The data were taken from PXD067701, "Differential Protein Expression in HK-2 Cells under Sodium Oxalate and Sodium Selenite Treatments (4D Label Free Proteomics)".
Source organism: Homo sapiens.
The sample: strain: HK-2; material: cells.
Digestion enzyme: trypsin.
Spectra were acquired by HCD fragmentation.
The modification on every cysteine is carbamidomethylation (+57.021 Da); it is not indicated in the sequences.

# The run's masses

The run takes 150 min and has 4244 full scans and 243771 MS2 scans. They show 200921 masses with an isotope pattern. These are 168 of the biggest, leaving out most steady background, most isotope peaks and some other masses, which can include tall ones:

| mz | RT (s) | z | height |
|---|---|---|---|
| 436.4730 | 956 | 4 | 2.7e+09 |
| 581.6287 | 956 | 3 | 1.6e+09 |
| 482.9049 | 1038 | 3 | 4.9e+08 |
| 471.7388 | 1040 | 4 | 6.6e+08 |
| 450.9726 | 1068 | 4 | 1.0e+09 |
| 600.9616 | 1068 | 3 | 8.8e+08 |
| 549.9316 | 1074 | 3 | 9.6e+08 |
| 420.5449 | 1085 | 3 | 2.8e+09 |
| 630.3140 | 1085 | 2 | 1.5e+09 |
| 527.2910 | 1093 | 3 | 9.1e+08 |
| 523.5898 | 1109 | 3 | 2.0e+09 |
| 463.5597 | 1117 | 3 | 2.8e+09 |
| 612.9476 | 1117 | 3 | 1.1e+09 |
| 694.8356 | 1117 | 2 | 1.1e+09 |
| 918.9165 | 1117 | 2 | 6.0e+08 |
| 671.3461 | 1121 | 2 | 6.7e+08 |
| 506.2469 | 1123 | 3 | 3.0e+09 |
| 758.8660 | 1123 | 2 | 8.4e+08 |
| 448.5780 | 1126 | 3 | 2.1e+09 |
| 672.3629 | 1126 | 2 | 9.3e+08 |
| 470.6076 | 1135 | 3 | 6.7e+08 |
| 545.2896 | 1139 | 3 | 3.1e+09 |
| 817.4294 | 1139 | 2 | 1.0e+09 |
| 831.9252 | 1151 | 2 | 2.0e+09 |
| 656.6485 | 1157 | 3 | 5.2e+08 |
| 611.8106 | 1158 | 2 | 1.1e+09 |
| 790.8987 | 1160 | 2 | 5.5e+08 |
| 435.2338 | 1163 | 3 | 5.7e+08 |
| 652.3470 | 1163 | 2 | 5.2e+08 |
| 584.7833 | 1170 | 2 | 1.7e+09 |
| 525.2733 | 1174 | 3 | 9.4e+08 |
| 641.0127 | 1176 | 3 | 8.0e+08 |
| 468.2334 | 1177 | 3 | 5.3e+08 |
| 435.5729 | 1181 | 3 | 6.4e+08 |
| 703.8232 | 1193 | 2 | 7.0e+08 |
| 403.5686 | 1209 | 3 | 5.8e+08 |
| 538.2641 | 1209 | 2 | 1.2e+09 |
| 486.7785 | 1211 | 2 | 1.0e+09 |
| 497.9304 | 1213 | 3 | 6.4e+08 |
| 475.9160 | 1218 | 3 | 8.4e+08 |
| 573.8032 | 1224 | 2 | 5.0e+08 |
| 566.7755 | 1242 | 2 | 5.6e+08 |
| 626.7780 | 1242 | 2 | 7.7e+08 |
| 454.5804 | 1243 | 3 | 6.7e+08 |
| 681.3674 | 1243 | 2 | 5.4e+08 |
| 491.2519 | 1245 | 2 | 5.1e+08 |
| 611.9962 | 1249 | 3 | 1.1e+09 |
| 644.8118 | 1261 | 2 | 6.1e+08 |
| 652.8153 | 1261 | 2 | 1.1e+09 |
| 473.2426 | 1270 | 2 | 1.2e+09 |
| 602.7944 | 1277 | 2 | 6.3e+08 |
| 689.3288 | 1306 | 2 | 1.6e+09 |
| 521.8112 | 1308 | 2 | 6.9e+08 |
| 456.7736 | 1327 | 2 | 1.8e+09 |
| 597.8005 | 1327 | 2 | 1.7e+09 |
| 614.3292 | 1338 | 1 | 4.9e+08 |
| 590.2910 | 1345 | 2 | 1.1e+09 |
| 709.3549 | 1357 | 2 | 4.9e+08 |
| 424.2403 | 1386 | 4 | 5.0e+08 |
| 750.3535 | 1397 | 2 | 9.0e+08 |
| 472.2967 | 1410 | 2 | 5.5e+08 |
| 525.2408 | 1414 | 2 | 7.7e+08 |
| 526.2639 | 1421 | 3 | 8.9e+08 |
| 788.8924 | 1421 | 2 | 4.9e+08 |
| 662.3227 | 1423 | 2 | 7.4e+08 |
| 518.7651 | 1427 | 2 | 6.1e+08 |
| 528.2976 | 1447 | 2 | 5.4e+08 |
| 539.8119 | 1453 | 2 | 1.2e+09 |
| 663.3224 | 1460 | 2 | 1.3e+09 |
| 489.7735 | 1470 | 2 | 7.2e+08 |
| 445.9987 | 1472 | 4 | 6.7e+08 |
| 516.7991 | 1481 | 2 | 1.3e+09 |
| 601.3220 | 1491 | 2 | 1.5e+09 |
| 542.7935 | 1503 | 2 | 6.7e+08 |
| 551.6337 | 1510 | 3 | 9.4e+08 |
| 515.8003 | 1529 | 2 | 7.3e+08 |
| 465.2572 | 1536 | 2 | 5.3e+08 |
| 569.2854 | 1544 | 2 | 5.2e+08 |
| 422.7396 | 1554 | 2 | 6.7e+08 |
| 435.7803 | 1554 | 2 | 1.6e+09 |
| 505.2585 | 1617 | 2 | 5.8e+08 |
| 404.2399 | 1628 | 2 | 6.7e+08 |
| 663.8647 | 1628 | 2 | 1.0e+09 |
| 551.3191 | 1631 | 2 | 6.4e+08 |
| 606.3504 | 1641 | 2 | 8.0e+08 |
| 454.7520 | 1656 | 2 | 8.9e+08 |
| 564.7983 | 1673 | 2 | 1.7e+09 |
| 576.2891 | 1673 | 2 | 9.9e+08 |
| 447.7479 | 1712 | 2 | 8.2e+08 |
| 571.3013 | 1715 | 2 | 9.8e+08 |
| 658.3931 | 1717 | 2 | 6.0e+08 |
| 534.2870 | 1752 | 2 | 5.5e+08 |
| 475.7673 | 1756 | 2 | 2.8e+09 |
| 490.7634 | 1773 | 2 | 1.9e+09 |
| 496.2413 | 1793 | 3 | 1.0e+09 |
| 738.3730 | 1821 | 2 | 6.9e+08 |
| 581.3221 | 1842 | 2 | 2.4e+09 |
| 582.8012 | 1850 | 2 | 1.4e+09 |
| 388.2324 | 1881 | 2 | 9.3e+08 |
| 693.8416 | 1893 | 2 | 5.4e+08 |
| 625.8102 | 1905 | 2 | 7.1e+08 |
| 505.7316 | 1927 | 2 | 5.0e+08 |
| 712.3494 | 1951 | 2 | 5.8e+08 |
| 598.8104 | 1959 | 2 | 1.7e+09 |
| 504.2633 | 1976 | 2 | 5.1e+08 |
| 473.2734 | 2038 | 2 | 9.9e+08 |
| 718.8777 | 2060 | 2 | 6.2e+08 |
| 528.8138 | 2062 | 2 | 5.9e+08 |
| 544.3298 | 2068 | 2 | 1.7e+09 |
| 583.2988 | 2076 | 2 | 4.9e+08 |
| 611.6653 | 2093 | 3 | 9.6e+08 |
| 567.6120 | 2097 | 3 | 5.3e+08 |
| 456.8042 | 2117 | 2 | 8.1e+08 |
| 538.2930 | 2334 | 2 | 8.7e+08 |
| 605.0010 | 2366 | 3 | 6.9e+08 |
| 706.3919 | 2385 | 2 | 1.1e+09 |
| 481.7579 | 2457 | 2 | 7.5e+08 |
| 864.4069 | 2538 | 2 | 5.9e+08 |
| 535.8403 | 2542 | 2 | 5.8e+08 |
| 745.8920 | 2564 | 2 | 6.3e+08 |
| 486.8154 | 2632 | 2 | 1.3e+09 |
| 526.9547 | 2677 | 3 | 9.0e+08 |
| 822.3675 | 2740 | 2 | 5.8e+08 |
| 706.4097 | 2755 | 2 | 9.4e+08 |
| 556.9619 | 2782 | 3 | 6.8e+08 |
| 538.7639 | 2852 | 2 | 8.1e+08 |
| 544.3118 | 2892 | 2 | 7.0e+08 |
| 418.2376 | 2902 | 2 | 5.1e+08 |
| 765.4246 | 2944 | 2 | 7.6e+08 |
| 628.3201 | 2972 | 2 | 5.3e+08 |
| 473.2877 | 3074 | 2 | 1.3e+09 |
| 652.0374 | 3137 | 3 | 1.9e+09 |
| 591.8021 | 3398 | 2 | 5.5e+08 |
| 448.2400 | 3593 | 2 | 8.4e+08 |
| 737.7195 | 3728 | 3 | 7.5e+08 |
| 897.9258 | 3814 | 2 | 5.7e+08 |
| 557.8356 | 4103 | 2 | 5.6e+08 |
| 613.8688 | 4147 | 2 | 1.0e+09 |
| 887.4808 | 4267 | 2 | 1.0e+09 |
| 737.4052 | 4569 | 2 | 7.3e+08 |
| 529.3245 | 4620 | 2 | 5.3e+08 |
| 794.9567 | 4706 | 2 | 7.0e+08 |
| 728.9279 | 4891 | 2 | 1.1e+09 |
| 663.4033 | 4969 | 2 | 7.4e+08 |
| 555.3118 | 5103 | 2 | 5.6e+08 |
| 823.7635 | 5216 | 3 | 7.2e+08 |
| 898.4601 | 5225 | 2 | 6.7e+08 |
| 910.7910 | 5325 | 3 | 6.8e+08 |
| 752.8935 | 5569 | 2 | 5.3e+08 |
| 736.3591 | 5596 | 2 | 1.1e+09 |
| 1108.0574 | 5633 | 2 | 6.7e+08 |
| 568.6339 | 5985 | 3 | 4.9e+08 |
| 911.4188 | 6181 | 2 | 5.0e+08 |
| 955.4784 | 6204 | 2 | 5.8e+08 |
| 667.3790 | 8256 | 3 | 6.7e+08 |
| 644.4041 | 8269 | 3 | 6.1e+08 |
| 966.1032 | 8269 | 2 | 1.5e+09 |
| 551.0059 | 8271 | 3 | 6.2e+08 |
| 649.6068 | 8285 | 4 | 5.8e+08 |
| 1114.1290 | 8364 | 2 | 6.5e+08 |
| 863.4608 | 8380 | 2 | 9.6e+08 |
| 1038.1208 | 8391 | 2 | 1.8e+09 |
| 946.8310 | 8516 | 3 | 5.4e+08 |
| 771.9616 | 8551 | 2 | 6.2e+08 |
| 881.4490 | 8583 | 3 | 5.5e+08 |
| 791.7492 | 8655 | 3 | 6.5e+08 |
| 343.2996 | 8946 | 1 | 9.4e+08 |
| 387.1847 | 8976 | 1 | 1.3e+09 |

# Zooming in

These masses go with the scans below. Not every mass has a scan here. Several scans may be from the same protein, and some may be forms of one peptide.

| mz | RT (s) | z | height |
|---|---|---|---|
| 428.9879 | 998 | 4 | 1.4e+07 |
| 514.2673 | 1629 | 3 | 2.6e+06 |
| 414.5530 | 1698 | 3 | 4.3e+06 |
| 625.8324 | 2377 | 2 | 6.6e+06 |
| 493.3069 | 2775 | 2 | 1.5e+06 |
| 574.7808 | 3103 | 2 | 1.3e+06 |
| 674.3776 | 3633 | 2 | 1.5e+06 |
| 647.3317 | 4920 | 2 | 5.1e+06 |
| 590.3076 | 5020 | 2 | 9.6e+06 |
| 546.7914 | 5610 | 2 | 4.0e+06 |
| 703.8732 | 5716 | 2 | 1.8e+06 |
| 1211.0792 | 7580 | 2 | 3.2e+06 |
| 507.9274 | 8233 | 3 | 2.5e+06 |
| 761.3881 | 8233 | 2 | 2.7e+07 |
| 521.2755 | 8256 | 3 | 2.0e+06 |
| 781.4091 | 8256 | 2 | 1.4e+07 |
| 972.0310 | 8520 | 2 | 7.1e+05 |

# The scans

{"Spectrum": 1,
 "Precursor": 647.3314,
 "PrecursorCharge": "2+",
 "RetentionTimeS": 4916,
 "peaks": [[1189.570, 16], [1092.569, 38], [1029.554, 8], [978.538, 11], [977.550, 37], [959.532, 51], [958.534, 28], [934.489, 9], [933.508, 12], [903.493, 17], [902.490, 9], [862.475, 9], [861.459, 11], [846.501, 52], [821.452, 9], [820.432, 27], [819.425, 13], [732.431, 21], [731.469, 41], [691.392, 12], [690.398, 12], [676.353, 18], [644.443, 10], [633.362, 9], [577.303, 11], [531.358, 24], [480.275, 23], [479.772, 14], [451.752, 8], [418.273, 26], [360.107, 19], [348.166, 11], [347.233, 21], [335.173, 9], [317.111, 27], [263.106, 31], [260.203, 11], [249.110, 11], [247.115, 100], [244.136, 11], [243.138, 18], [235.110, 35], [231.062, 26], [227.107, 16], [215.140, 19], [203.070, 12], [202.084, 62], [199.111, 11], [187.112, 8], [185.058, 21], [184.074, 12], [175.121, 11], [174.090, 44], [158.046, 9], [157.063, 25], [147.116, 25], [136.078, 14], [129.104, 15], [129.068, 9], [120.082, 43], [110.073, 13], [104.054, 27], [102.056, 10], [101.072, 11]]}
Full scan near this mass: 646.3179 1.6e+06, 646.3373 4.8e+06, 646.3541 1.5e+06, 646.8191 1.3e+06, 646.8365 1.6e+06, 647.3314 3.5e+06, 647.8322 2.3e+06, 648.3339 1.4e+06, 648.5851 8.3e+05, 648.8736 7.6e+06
Possible peptides:
  NSDMDSILASLK | confident
From: Trifunctional enzyme subunit alpha, mitochondrial (HADHA, P40939)
Fragment annotation: 104.05 -> M immonium | 129.10 -> y1-H2O | 147.12 -> y1 | 174.09 -> a2 | 184.07 -> b2-H2O | 185.06 -> b2-NH3 | 202.08 -> b2 | 203.07 -> SD internal | 260.20 -> y2 | 317.11 -> b3 | 347.23 -> y3 | 418.27 -> y4 | 480.28 -> y9-H2O^2 | 531.36 -> y5 | 644.44 -> y6 | 731.47 -> y7 | 846.50 -> y8 | 959.53 -> y9-H2O | 977.55 -> y9 | 1092.57 -> y10

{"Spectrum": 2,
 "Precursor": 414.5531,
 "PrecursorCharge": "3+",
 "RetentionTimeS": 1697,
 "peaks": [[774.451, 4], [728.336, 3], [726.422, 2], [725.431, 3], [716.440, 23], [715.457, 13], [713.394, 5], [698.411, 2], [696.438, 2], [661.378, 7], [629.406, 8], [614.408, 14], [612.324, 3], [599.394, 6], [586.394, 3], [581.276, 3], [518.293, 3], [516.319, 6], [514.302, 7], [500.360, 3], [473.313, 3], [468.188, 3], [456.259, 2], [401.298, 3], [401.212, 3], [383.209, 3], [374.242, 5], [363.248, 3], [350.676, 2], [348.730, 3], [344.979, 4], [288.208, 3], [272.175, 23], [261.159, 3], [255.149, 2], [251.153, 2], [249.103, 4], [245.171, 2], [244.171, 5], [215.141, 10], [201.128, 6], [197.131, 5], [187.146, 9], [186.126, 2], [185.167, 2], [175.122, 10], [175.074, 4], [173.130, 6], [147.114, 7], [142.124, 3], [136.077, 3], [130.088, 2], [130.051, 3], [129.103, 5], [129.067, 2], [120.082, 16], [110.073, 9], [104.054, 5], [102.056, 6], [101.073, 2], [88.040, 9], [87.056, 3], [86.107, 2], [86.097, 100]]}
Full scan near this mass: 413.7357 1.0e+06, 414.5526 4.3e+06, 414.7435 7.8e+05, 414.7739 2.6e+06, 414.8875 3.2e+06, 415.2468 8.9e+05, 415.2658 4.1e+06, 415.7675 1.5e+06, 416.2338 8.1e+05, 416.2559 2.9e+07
Possible peptides:
  DSQHLFIEPR | confident
From: Gem-associated protein 5 (GEMIN5, Q8TEQ6)
Fragment annotation: 86.10 -> L/I immonium | 88.04 -> a1 | 101.07 -> Q immonium | 102.06 -> E immonium | 110.07 -> H immonium | 120.08 -> F immonium | 175.07 -> a2 | 175.12 -> y1 | 251.15 -> HL internal | 255.15 -> y2-NH3 | 261.16 -> LF internal | 272.18 -> y2 | 383.21 -> y3-H2O | 401.21 -> y3 | 456.26 -> y7^2 | 468.19 -> b4 | 514.30 -> y4 | 581.28 -> b5 | 661.38 -> y5 | 728.34 -> b6 | 774.45 -> y6

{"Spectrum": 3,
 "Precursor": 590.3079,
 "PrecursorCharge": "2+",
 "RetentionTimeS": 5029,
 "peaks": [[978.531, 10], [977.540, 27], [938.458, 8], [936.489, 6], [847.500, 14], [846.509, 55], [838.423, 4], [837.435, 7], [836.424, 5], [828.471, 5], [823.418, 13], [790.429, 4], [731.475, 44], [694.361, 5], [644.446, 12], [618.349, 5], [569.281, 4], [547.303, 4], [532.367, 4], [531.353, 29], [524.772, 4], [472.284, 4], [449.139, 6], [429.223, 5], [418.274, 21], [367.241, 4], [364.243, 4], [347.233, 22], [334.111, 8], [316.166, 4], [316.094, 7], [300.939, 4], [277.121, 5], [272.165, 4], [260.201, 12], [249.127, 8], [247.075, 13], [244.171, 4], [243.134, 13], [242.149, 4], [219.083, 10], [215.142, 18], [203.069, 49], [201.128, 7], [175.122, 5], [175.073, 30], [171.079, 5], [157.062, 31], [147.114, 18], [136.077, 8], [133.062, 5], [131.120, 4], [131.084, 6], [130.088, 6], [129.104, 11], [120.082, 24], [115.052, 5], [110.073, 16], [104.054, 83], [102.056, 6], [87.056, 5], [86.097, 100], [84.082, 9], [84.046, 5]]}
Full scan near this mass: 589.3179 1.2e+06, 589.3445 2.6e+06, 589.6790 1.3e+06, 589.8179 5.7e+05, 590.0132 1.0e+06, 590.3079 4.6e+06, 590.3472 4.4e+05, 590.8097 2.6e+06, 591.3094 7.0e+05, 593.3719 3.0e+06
Against scan 1, this peptide measures about 114.05 Da lighter. Shared peaks include that scan's y2, y3, y4, y5, y6, y7, y8 and y9. Shifted by that mass: that scan's b3 to 203.07 (b2 here).
Possible peptides:
  SDMDSILASLK | confident
From: Trifunctional enzyme subunit alpha, mitochondrial (HADHA, P40939)
Fragment annotation: 84.08 -> K-NH3 immonium | 86.10 -> L/I immonium | 104.05 -> M immonium | 129.10 -> y1-H2O | 130.09 -> y1-NH3 | 147.11 -> y1 | 175.07 -> a2 | 201.13 -> SI internal | 203.07 -> b2 | 260.20 -> y2 | 272.17 -> LAS internal | 334.11 -> b3 | 347.23 -> y3 | 418.27 -> y4 | 449.14 -> b4 | 531.35 -> y5 | 644.45 -> y6 | 731.48 -> y7 | 846.51 -> y8 | 977.54 -> y9

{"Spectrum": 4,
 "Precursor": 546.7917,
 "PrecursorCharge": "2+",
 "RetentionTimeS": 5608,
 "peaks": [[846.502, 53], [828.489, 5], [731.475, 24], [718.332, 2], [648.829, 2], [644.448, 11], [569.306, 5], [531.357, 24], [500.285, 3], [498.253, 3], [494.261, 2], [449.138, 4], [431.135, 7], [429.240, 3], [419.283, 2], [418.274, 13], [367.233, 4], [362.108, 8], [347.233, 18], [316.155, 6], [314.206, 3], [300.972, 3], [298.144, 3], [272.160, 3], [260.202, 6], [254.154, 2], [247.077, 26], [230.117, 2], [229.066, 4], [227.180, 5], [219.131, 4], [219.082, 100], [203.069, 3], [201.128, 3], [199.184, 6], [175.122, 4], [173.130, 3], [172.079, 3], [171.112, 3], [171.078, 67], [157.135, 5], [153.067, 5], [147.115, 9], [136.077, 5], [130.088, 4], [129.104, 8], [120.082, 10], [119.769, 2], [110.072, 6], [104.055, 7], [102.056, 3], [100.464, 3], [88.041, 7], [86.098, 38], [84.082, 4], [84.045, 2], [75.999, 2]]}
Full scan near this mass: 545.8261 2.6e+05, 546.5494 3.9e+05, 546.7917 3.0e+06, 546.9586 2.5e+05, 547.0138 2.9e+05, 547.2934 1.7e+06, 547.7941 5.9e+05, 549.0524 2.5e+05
Against scan 3, the neutral mass is about 87.03 Da lighter. Shared peaks include scan 3's y1, y2, y3, y4, y5, y6, y7 and y8. Moved by the same mass: scan 3's b3 to 247.08 (b2 here), b4 to 362.11 (b3 here).
Possible peptides:
  DMDSILASLK | confident
From: Trifunctional enzyme subunit alpha, mitochondrial (HADHA, P40939)
Fragment annotation: 84.08 -> K-NH3 immonium | 86.10 -> L/I immonium | 88.04 -> a1 | 104.06 -> M immonium | 129.10 -> y1-H2O | 130.09 -> y1-NH3 | 147.12 -> y1 | 173.13 -> SI-CO internal | 199.18 -> IL-CO internal | 201.13 -> SI internal | 203.07 -> DS internal | 219.08 -> a2 | 227.18 -> IL internal | 229.07 -> b2-H2O | 247.08 -> b2 | 260.20 -> y2 | 298.14 -> DSI-H2O internal | 314.21 -> y6-NH3^2 | 316.16 -> DSI internal | 347.23 -> y3 | 362.11 -> b3 | 418.27 -> y4 | 429.24 -> DSIL internal | 431.14 -> b4-H2O | 449.14 -> b4 | 531.36 -> y5 | 644.45 -> y6 | 731.48 -> y7 | 828.49 -> y8-H2O | 846.50 -> y8

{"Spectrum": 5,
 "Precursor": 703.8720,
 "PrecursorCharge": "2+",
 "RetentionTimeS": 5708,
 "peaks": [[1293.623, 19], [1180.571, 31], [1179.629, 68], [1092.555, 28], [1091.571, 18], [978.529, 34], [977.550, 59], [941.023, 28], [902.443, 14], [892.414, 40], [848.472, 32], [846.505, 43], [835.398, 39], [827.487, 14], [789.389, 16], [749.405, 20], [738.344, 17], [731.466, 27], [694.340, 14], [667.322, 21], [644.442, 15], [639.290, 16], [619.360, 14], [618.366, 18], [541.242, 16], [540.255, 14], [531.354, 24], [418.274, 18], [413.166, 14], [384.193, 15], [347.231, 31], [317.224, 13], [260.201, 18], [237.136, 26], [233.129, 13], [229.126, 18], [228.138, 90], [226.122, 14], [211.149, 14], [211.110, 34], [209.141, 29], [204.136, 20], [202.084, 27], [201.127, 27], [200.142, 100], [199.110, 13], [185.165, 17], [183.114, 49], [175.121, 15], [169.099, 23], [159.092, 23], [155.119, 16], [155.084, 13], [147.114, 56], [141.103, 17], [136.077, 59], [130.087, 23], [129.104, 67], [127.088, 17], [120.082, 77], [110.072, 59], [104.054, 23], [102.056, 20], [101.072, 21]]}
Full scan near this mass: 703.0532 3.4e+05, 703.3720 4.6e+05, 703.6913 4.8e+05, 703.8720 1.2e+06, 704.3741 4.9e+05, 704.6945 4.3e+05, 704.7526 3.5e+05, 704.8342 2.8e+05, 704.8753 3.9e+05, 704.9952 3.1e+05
Compared with scan 1, this peptide measures about 113.08 Da heavier. Shared peaks include that scan's y3, y4, y5, y6, y7, y8, y9 and y10.
Possible peptides:
  LNSDMDSILASLK | confident
From: Trifunctional enzyme subunit alpha, mitochondrial (HADHA, P40939)
Fragment annotation: 104.05 -> M immonium | 129.10 -> y1-H2O | 130.09 -> y1-NH3 | 147.11 -> y1 | 200.14 -> a2 | 211.11 -> b2-NH3 | 228.14 -> b2 | 260.20 -> y2 | 347.23 -> y3 | 413.17 -> b4-NH3 | 418.27 -> y4 | 531.35 -> y5 | 644.44 -> y6 | 731.47 -> y7 | 846.51 -> y8 | 977.55 -> y9 | 1092.56 -> y10 | 1179.63 -> y11 | 1293.62 -> y12

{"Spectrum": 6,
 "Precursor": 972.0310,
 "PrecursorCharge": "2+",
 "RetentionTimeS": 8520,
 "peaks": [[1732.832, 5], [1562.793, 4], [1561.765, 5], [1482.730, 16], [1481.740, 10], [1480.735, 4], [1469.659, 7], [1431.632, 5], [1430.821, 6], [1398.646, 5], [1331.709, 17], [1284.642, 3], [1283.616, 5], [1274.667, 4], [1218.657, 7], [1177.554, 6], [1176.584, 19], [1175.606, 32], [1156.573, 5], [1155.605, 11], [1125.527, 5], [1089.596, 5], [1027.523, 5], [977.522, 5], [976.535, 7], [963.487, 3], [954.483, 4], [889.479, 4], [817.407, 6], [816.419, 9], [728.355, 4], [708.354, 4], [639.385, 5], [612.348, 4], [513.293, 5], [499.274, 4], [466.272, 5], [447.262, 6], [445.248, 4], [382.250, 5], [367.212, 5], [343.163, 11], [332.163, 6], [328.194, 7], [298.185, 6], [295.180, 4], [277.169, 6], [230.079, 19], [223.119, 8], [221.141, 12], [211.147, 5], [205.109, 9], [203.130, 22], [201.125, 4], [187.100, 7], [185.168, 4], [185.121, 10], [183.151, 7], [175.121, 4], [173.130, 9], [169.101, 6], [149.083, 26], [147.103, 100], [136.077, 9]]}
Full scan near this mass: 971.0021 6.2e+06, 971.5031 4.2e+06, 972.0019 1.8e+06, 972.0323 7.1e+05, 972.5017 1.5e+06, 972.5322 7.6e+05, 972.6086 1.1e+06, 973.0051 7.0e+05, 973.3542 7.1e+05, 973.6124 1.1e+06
Possible peptides:
  LPK[Carbamyl]MVGVPAALDMMLTGR | tentative
From: Trifunctional enzyme subunit alpha, mitochondrial (HADHA, P40939), if the peptide is right
Fragment annotation: 175.12 -> y1 | 183.15 -> a2 | 211.15 -> b2 | 382.25 -> b3 | 513.29 -> b4 | 708.35 -> y6 | 1175.61 -> y11 | 1218.66 -> b12-NH3 | 1274.67 -> y12 | 1331.71 -> y13 | 1480.74 -> b14-NH3

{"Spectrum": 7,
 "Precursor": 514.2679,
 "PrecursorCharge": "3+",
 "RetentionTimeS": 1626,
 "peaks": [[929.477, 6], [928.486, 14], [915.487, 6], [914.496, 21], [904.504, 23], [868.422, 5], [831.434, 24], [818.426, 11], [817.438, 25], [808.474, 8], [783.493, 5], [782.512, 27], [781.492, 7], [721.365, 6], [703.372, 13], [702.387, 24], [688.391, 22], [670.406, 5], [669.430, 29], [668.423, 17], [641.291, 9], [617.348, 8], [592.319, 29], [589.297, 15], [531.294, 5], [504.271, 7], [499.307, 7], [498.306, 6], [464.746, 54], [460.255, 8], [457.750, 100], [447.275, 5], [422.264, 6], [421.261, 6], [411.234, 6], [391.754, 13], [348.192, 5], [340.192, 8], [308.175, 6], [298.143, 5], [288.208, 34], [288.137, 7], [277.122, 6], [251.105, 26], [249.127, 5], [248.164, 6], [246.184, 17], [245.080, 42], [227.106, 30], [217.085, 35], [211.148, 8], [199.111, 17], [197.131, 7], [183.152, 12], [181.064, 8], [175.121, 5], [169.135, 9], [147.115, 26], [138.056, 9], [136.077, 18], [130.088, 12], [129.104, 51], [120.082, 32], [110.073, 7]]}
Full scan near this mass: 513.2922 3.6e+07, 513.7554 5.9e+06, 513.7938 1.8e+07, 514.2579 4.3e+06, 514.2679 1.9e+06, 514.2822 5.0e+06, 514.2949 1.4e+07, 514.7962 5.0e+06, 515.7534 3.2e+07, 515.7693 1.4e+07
Possible peptides:
  DYTEKPLYENLR | doubtful
  GKLSYTQQMEDLK | doubtful
Another sequence also explains some of the peaks.
From: Serine/threonine-protein kinase VRK1 (VRK1, Q99986), if the peptide is right
Fragment annotation (first sequence): 136.08 -> Y immonium | 175.12 -> y1 | 251.11 -> a2 | 288.21 -> y2 | 531.29 -> y4 | 904.50 -> y7

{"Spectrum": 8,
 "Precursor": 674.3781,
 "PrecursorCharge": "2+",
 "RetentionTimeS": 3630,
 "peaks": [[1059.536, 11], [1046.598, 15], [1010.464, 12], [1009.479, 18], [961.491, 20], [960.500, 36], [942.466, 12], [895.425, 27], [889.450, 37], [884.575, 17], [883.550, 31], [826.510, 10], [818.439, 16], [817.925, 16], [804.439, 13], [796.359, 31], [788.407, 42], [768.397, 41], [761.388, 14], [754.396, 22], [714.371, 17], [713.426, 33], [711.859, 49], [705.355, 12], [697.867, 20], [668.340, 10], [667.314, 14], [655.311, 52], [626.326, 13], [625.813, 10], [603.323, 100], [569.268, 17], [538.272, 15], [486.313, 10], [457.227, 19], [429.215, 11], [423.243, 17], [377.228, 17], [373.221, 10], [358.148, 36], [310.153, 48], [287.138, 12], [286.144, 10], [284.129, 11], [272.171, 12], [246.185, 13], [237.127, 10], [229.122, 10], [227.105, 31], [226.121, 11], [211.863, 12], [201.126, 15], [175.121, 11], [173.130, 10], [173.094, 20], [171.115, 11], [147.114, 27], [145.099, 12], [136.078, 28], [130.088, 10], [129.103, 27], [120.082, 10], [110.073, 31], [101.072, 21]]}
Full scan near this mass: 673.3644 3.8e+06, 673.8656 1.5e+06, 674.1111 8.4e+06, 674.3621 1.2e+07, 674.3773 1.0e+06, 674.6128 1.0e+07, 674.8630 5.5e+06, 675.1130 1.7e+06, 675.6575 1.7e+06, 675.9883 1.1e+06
Possible peptides:
  EATYGINIITPR | fairly confident
From: Large subunit GTPase 1 homolog (LSG1, Q9H089)
Fragment annotation: 136.08 -> Y immonium | 173.09 -> a2 | 175.12 -> y1 | 272.17 -> y2 | 284.13 -> b3-H2O | 373.22 -> y3 | 486.31 -> y4 | 713.43 -> y6 | 826.51 -> y7 | 883.55 -> y8 | 1046.60 -> y9 | 1059.54 -> b10-NH3

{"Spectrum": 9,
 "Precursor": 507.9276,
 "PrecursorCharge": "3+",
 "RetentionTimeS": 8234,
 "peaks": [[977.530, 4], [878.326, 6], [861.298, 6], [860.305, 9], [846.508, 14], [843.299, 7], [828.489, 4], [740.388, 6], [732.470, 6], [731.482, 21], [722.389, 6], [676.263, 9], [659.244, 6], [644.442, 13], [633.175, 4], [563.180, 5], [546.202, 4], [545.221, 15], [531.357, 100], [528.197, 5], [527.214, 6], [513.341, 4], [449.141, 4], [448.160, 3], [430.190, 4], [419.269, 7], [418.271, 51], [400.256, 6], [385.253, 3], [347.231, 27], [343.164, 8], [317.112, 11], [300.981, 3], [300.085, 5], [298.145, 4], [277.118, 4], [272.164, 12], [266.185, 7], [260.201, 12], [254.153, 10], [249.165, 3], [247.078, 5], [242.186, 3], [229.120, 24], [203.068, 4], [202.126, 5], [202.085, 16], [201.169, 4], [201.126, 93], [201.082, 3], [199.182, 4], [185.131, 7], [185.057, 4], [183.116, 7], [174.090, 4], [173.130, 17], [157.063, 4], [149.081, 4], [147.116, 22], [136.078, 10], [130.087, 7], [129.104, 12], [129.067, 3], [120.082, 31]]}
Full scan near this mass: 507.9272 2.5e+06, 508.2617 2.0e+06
Against scan 5, this peptide measures about 115.03 Da heavier. Shared peaks include scan 5's y2, y3, y4, y5, y6, y7, y8 and y9. Moved by the same mass: scan 5's b2 to 343.16 (b3 here).
Possible peptides:
  DLNSDMDSILASLK | confident
From: Trifunctional enzyme subunit alpha, mitochondrial (HADHA, P40939)
Fragment annotation: 129.10 -> y1-H2O | 130.09 -> y1-NH3 | 147.12 -> y1 | 174.09 -> NS-CO internal | 185.06 -> SD-H2O internal | 185.13 -> LA internal | 201.13 -> a2 | 202.09 -> NS internal | 203.07 -> SD internal | 229.12 -> b2 | 242.19 -> y2-H2O | 247.08 -> DM internal | 254.15 -> LAS-H2O internal | 260.20 -> y2 | 266.19 -> y5^2 | 272.16 -> LAS internal | 317.11 -> NSD internal | 343.16 -> b3 | 347.23 -> y3 | 400.26 -> y4-H2O | 418.27 -> y4 | 430.19 -> b4 | 513.34 -> y5-H2O | 527.21 -> b5-H2O | 528.20 -> b5-NH3 | 531.36 -> y5 | 545.22 -> b5 | 644.44 -> y6 | 659.24 -> b6-NH3 | 676.26 -> b6 | 731.48 -> y7 | 828.49 -> y8-H2O | 846.51 -> y8 | 860.31 -> b8-H2O | 861.30 -> b8-NH3 | 878.33 -> b8 | 977.53 -> y9

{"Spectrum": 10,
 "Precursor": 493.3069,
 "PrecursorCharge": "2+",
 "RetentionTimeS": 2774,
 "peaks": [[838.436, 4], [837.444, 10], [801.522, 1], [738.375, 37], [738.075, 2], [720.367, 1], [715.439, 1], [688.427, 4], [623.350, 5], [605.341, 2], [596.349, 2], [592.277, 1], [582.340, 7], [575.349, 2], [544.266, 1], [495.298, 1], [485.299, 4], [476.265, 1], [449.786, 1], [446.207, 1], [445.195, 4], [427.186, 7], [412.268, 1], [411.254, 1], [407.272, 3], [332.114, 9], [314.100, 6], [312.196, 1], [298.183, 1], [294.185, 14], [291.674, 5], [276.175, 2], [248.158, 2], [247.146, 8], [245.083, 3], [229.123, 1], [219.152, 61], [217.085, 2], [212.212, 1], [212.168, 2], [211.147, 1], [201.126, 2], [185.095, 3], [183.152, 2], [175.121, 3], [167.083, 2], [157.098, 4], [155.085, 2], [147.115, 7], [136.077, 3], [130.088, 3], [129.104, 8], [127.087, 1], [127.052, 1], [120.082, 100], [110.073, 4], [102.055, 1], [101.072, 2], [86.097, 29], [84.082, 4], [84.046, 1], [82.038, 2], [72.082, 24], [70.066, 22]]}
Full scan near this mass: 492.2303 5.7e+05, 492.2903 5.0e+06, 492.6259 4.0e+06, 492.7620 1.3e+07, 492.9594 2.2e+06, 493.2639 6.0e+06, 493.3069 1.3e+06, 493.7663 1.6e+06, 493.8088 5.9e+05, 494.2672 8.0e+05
Possible peptides:
  SPIIVDITK | fairly confident
From: Lysosomal acid glucosylceramidase (GBA1, P04062)
Fragment annotation: 70.07 -> P immonium | 72.08 -> V immonium | 84.08 -> K-NH3 immonium | 86.10 -> L/I immonium | 129.10 -> y1-H2O | 130.09 -> y1-NH3 | 147.12 -> y1 | 157.10 -> a2 | 167.08 -> b2-H2O | 185.10 -> b2 | 248.16 -> y2 | 298.18 -> b3 | 411.25 -> b4 | 449.79 -> y8^2 | 476.27 -> y4 | 575.35 -> y5 | 688.43 -> y6 | 801.52 -> y7

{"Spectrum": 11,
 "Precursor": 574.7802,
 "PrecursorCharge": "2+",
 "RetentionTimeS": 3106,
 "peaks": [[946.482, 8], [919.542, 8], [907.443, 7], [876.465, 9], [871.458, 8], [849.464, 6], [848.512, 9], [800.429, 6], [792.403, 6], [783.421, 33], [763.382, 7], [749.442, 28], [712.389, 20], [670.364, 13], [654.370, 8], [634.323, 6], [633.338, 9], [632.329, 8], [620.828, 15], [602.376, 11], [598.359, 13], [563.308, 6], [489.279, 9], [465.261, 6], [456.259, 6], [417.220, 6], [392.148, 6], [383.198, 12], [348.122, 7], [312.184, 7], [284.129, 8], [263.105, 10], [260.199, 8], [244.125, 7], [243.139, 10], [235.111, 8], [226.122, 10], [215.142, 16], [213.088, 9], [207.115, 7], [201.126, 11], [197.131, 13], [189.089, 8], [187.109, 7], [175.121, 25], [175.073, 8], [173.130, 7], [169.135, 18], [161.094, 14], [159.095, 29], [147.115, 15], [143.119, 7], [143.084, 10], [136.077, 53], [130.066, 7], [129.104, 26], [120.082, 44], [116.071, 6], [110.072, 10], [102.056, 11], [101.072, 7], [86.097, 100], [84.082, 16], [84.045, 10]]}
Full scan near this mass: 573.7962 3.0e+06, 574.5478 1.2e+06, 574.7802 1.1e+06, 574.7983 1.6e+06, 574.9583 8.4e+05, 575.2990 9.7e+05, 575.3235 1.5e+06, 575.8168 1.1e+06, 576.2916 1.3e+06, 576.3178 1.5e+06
Possible peptides:
  DSYANYFIR | leaning
From: SH3 domain-binding protein 1 (SH3BP1, Q9Y3L3) (or a close relative), if the peptide is right
Fragment annotation: 86.10 -> L/I immonium | 120.08 -> F immonium | 136.08 -> Y immonium | 175.07 -> a2 | 175.12 -> y1 | 348.12 -> b3-H2O | 712.39 -> y5 | 783.42 -> y6 | 946.48 -> y7

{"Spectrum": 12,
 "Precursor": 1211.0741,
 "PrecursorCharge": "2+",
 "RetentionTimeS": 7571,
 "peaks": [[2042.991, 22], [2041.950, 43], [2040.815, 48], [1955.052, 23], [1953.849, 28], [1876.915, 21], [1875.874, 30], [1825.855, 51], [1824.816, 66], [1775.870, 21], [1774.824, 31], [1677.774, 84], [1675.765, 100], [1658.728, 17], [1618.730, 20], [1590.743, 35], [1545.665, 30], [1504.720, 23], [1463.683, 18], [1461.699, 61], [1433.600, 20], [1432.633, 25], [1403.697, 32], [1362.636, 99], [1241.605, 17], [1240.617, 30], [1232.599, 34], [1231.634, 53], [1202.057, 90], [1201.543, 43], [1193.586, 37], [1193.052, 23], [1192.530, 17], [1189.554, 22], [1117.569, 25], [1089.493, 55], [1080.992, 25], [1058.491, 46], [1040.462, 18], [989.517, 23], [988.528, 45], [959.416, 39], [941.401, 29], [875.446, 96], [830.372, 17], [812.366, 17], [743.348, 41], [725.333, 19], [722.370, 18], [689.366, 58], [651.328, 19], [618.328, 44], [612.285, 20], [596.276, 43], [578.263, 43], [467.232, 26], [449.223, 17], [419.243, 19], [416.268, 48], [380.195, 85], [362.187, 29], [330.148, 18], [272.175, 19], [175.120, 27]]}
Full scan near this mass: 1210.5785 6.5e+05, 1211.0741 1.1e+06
Possible peptides:
  ELHSEFSEVMN[Deamidated]EIWASDQIR | fairly confident
From: Trifunctional enzyme subunit alpha, mitochondrial (HADHA, P40939)
Fragment annotation: 175.12 -> y1 | 362.19 -> b3-H2O | 380.20 -> b3 | 416.27 -> y3 | 449.22 -> b4-H2O | 467.23 -> b4 | 578.26 -> b5-H2O | 596.28 -> b5 | 618.33 -> y5 | 689.37 -> y6 | 725.33 -> b6-H2O | 743.35 -> b6 | 812.37 -> b7-H2O | 830.37 -> b7 | 875.45 -> y7 | 941.40 -> b8-H2O | 959.42 -> b8 | 988.53 -> y8 | 1040.46 -> b9-H2O | 1058.49 -> b9 | 1080.99 -> y18-H2O^2 | 1117.57 -> y9 | 1202.06 -> precursor-H2O^2 | 1232.60 -> y10 | 1433.60 -> b12 | 1825.86 -> y15 | 2041.95 -> y17

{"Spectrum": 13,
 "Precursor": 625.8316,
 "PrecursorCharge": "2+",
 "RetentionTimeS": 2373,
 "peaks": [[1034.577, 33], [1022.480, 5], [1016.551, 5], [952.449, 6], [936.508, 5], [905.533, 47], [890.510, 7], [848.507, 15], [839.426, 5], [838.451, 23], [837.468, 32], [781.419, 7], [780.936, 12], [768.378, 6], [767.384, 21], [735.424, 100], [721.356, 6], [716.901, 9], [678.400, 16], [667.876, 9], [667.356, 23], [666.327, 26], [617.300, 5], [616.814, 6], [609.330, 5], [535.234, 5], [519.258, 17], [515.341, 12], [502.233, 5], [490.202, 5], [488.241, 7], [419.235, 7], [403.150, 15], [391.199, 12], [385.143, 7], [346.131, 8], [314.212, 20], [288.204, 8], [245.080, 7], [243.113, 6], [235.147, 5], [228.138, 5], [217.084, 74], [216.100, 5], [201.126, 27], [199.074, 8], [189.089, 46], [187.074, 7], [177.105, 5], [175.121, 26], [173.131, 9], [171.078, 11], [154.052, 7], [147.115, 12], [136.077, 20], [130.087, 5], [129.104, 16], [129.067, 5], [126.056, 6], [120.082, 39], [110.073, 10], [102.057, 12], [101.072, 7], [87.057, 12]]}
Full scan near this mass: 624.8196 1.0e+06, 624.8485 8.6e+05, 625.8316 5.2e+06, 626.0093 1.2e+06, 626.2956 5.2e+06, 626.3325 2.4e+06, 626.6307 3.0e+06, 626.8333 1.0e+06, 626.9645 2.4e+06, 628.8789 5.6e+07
Possible peptides:
  SEEGIGYNIIR | confident
From: Lysosomal acid glucosylceramidase (GBA1, P04062)
Fragment annotation: 87.06 -> N immonium | 102.06 -> E immonium | 136.08 -> Y immonium | 175.12 -> y1 | 187.07 -> EG internal | 189.09 -> a2 | 199.07 -> b2-H2O | 217.08 -> b2 | 228.14 -> NI internal | 288.20 -> y2 | 346.13 -> b3 | 385.14 -> b4-H2O | 403.15 -> b4 | 515.34 -> y4 | 678.40 -> y5 | 735.42 -> y6 | 848.51 -> y7 | 905.53 -> y8 | 1034.58 -> y9

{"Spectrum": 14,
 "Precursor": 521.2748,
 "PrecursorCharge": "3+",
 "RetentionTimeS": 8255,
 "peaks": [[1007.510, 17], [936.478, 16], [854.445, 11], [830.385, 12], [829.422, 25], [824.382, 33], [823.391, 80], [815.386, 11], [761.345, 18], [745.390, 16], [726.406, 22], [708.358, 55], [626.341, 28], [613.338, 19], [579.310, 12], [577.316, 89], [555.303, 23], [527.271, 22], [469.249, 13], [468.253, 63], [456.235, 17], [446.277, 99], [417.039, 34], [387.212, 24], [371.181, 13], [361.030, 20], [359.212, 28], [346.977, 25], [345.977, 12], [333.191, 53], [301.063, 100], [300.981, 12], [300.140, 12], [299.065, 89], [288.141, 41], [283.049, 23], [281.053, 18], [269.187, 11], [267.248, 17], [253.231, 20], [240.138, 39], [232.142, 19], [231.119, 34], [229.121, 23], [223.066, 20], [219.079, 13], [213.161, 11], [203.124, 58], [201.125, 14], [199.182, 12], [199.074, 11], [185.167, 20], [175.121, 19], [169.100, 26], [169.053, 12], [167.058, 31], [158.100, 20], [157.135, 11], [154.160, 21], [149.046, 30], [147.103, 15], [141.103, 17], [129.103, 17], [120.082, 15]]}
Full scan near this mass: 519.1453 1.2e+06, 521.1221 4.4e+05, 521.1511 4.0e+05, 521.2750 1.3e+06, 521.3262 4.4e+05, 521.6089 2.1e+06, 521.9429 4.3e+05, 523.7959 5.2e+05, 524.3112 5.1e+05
Possible peptides:
  MVGVPAALDMMLTGR | confident
From: Trifunctional enzyme subunit alpha, mitochondrial (HADHA, P40939)
Fragment annotation: 175.12 -> y1 | 203.12 -> a2 | 231.12 -> b2 | 232.14 -> y2 | 240.14 -> PAA internal | 288.14 -> b3 | 333.19 -> y3 | 387.21 -> b4 | 446.28 -> y4 | 468.25 -> PAALD internal | 555.30 -> b6 | 577.32 -> y5 | 626.34 -> b7 | 708.36 -> y6 | 823.39 -> y7 | 854.45 -> b9 | 936.48 -> y8 | 1007.51 -> y9

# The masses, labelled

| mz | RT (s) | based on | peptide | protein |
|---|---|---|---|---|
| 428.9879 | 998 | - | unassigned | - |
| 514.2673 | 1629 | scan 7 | DYTEKPLYENLR (only a guess) | VRK1, if the peptide is right |
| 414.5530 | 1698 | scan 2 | DSQHLFIEPR | GEMIN5 |
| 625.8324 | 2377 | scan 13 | SEEGIGYNIIR | GBA1 |
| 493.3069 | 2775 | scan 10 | SPIIVDITK | GBA1 |
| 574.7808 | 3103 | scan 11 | DSYANYFIR (uncertain) | SH3BP1 (or a close relative), if the peptide is right |
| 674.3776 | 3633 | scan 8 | EATYGINIITPR | LSG1 |
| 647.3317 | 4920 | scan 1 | NSDMDSILASLK | HADHA |
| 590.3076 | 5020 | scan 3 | SDMDSILASLK | HADHA |
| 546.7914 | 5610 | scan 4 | DMDSILASLK | HADHA |
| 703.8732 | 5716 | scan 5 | LNSDMDSILASLK | HADHA |
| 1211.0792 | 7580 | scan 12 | ELHSEFSEVMN[Deamidated]EIWASDQIR | HADHA |
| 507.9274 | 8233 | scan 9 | DLNSDMDSILASLK | HADHA |
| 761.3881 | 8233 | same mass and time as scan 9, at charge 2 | DLNSDMDSILASLK | HADHA |
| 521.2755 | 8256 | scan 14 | MVGVPAALDMMLTGR | HADHA |
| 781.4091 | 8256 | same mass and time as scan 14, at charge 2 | MVGVPAALDMMLTGR | HADHA |
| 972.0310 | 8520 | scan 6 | LPK[Carbamyl]MVGVPAALDMMLTGR (only a guess) | HADHA, if the peptide is right |

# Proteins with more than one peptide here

- Scans 1, 3, 4, 5, 9, 12 and 14: 7 peptides of Trifunctional enzyme subunit alpha, mitochondrial (HADHA, P40939). These scans cover residues 67-86, 191-205 and 647-660 of its 763 residues. Scan 6 may belong here too.
- Scans 10 and 13: 2 peptides of Lysosomal acid glucosylceramidase (GBA1, P04062). These scans cover residues 149-159 and 439-447 of its 536 residues.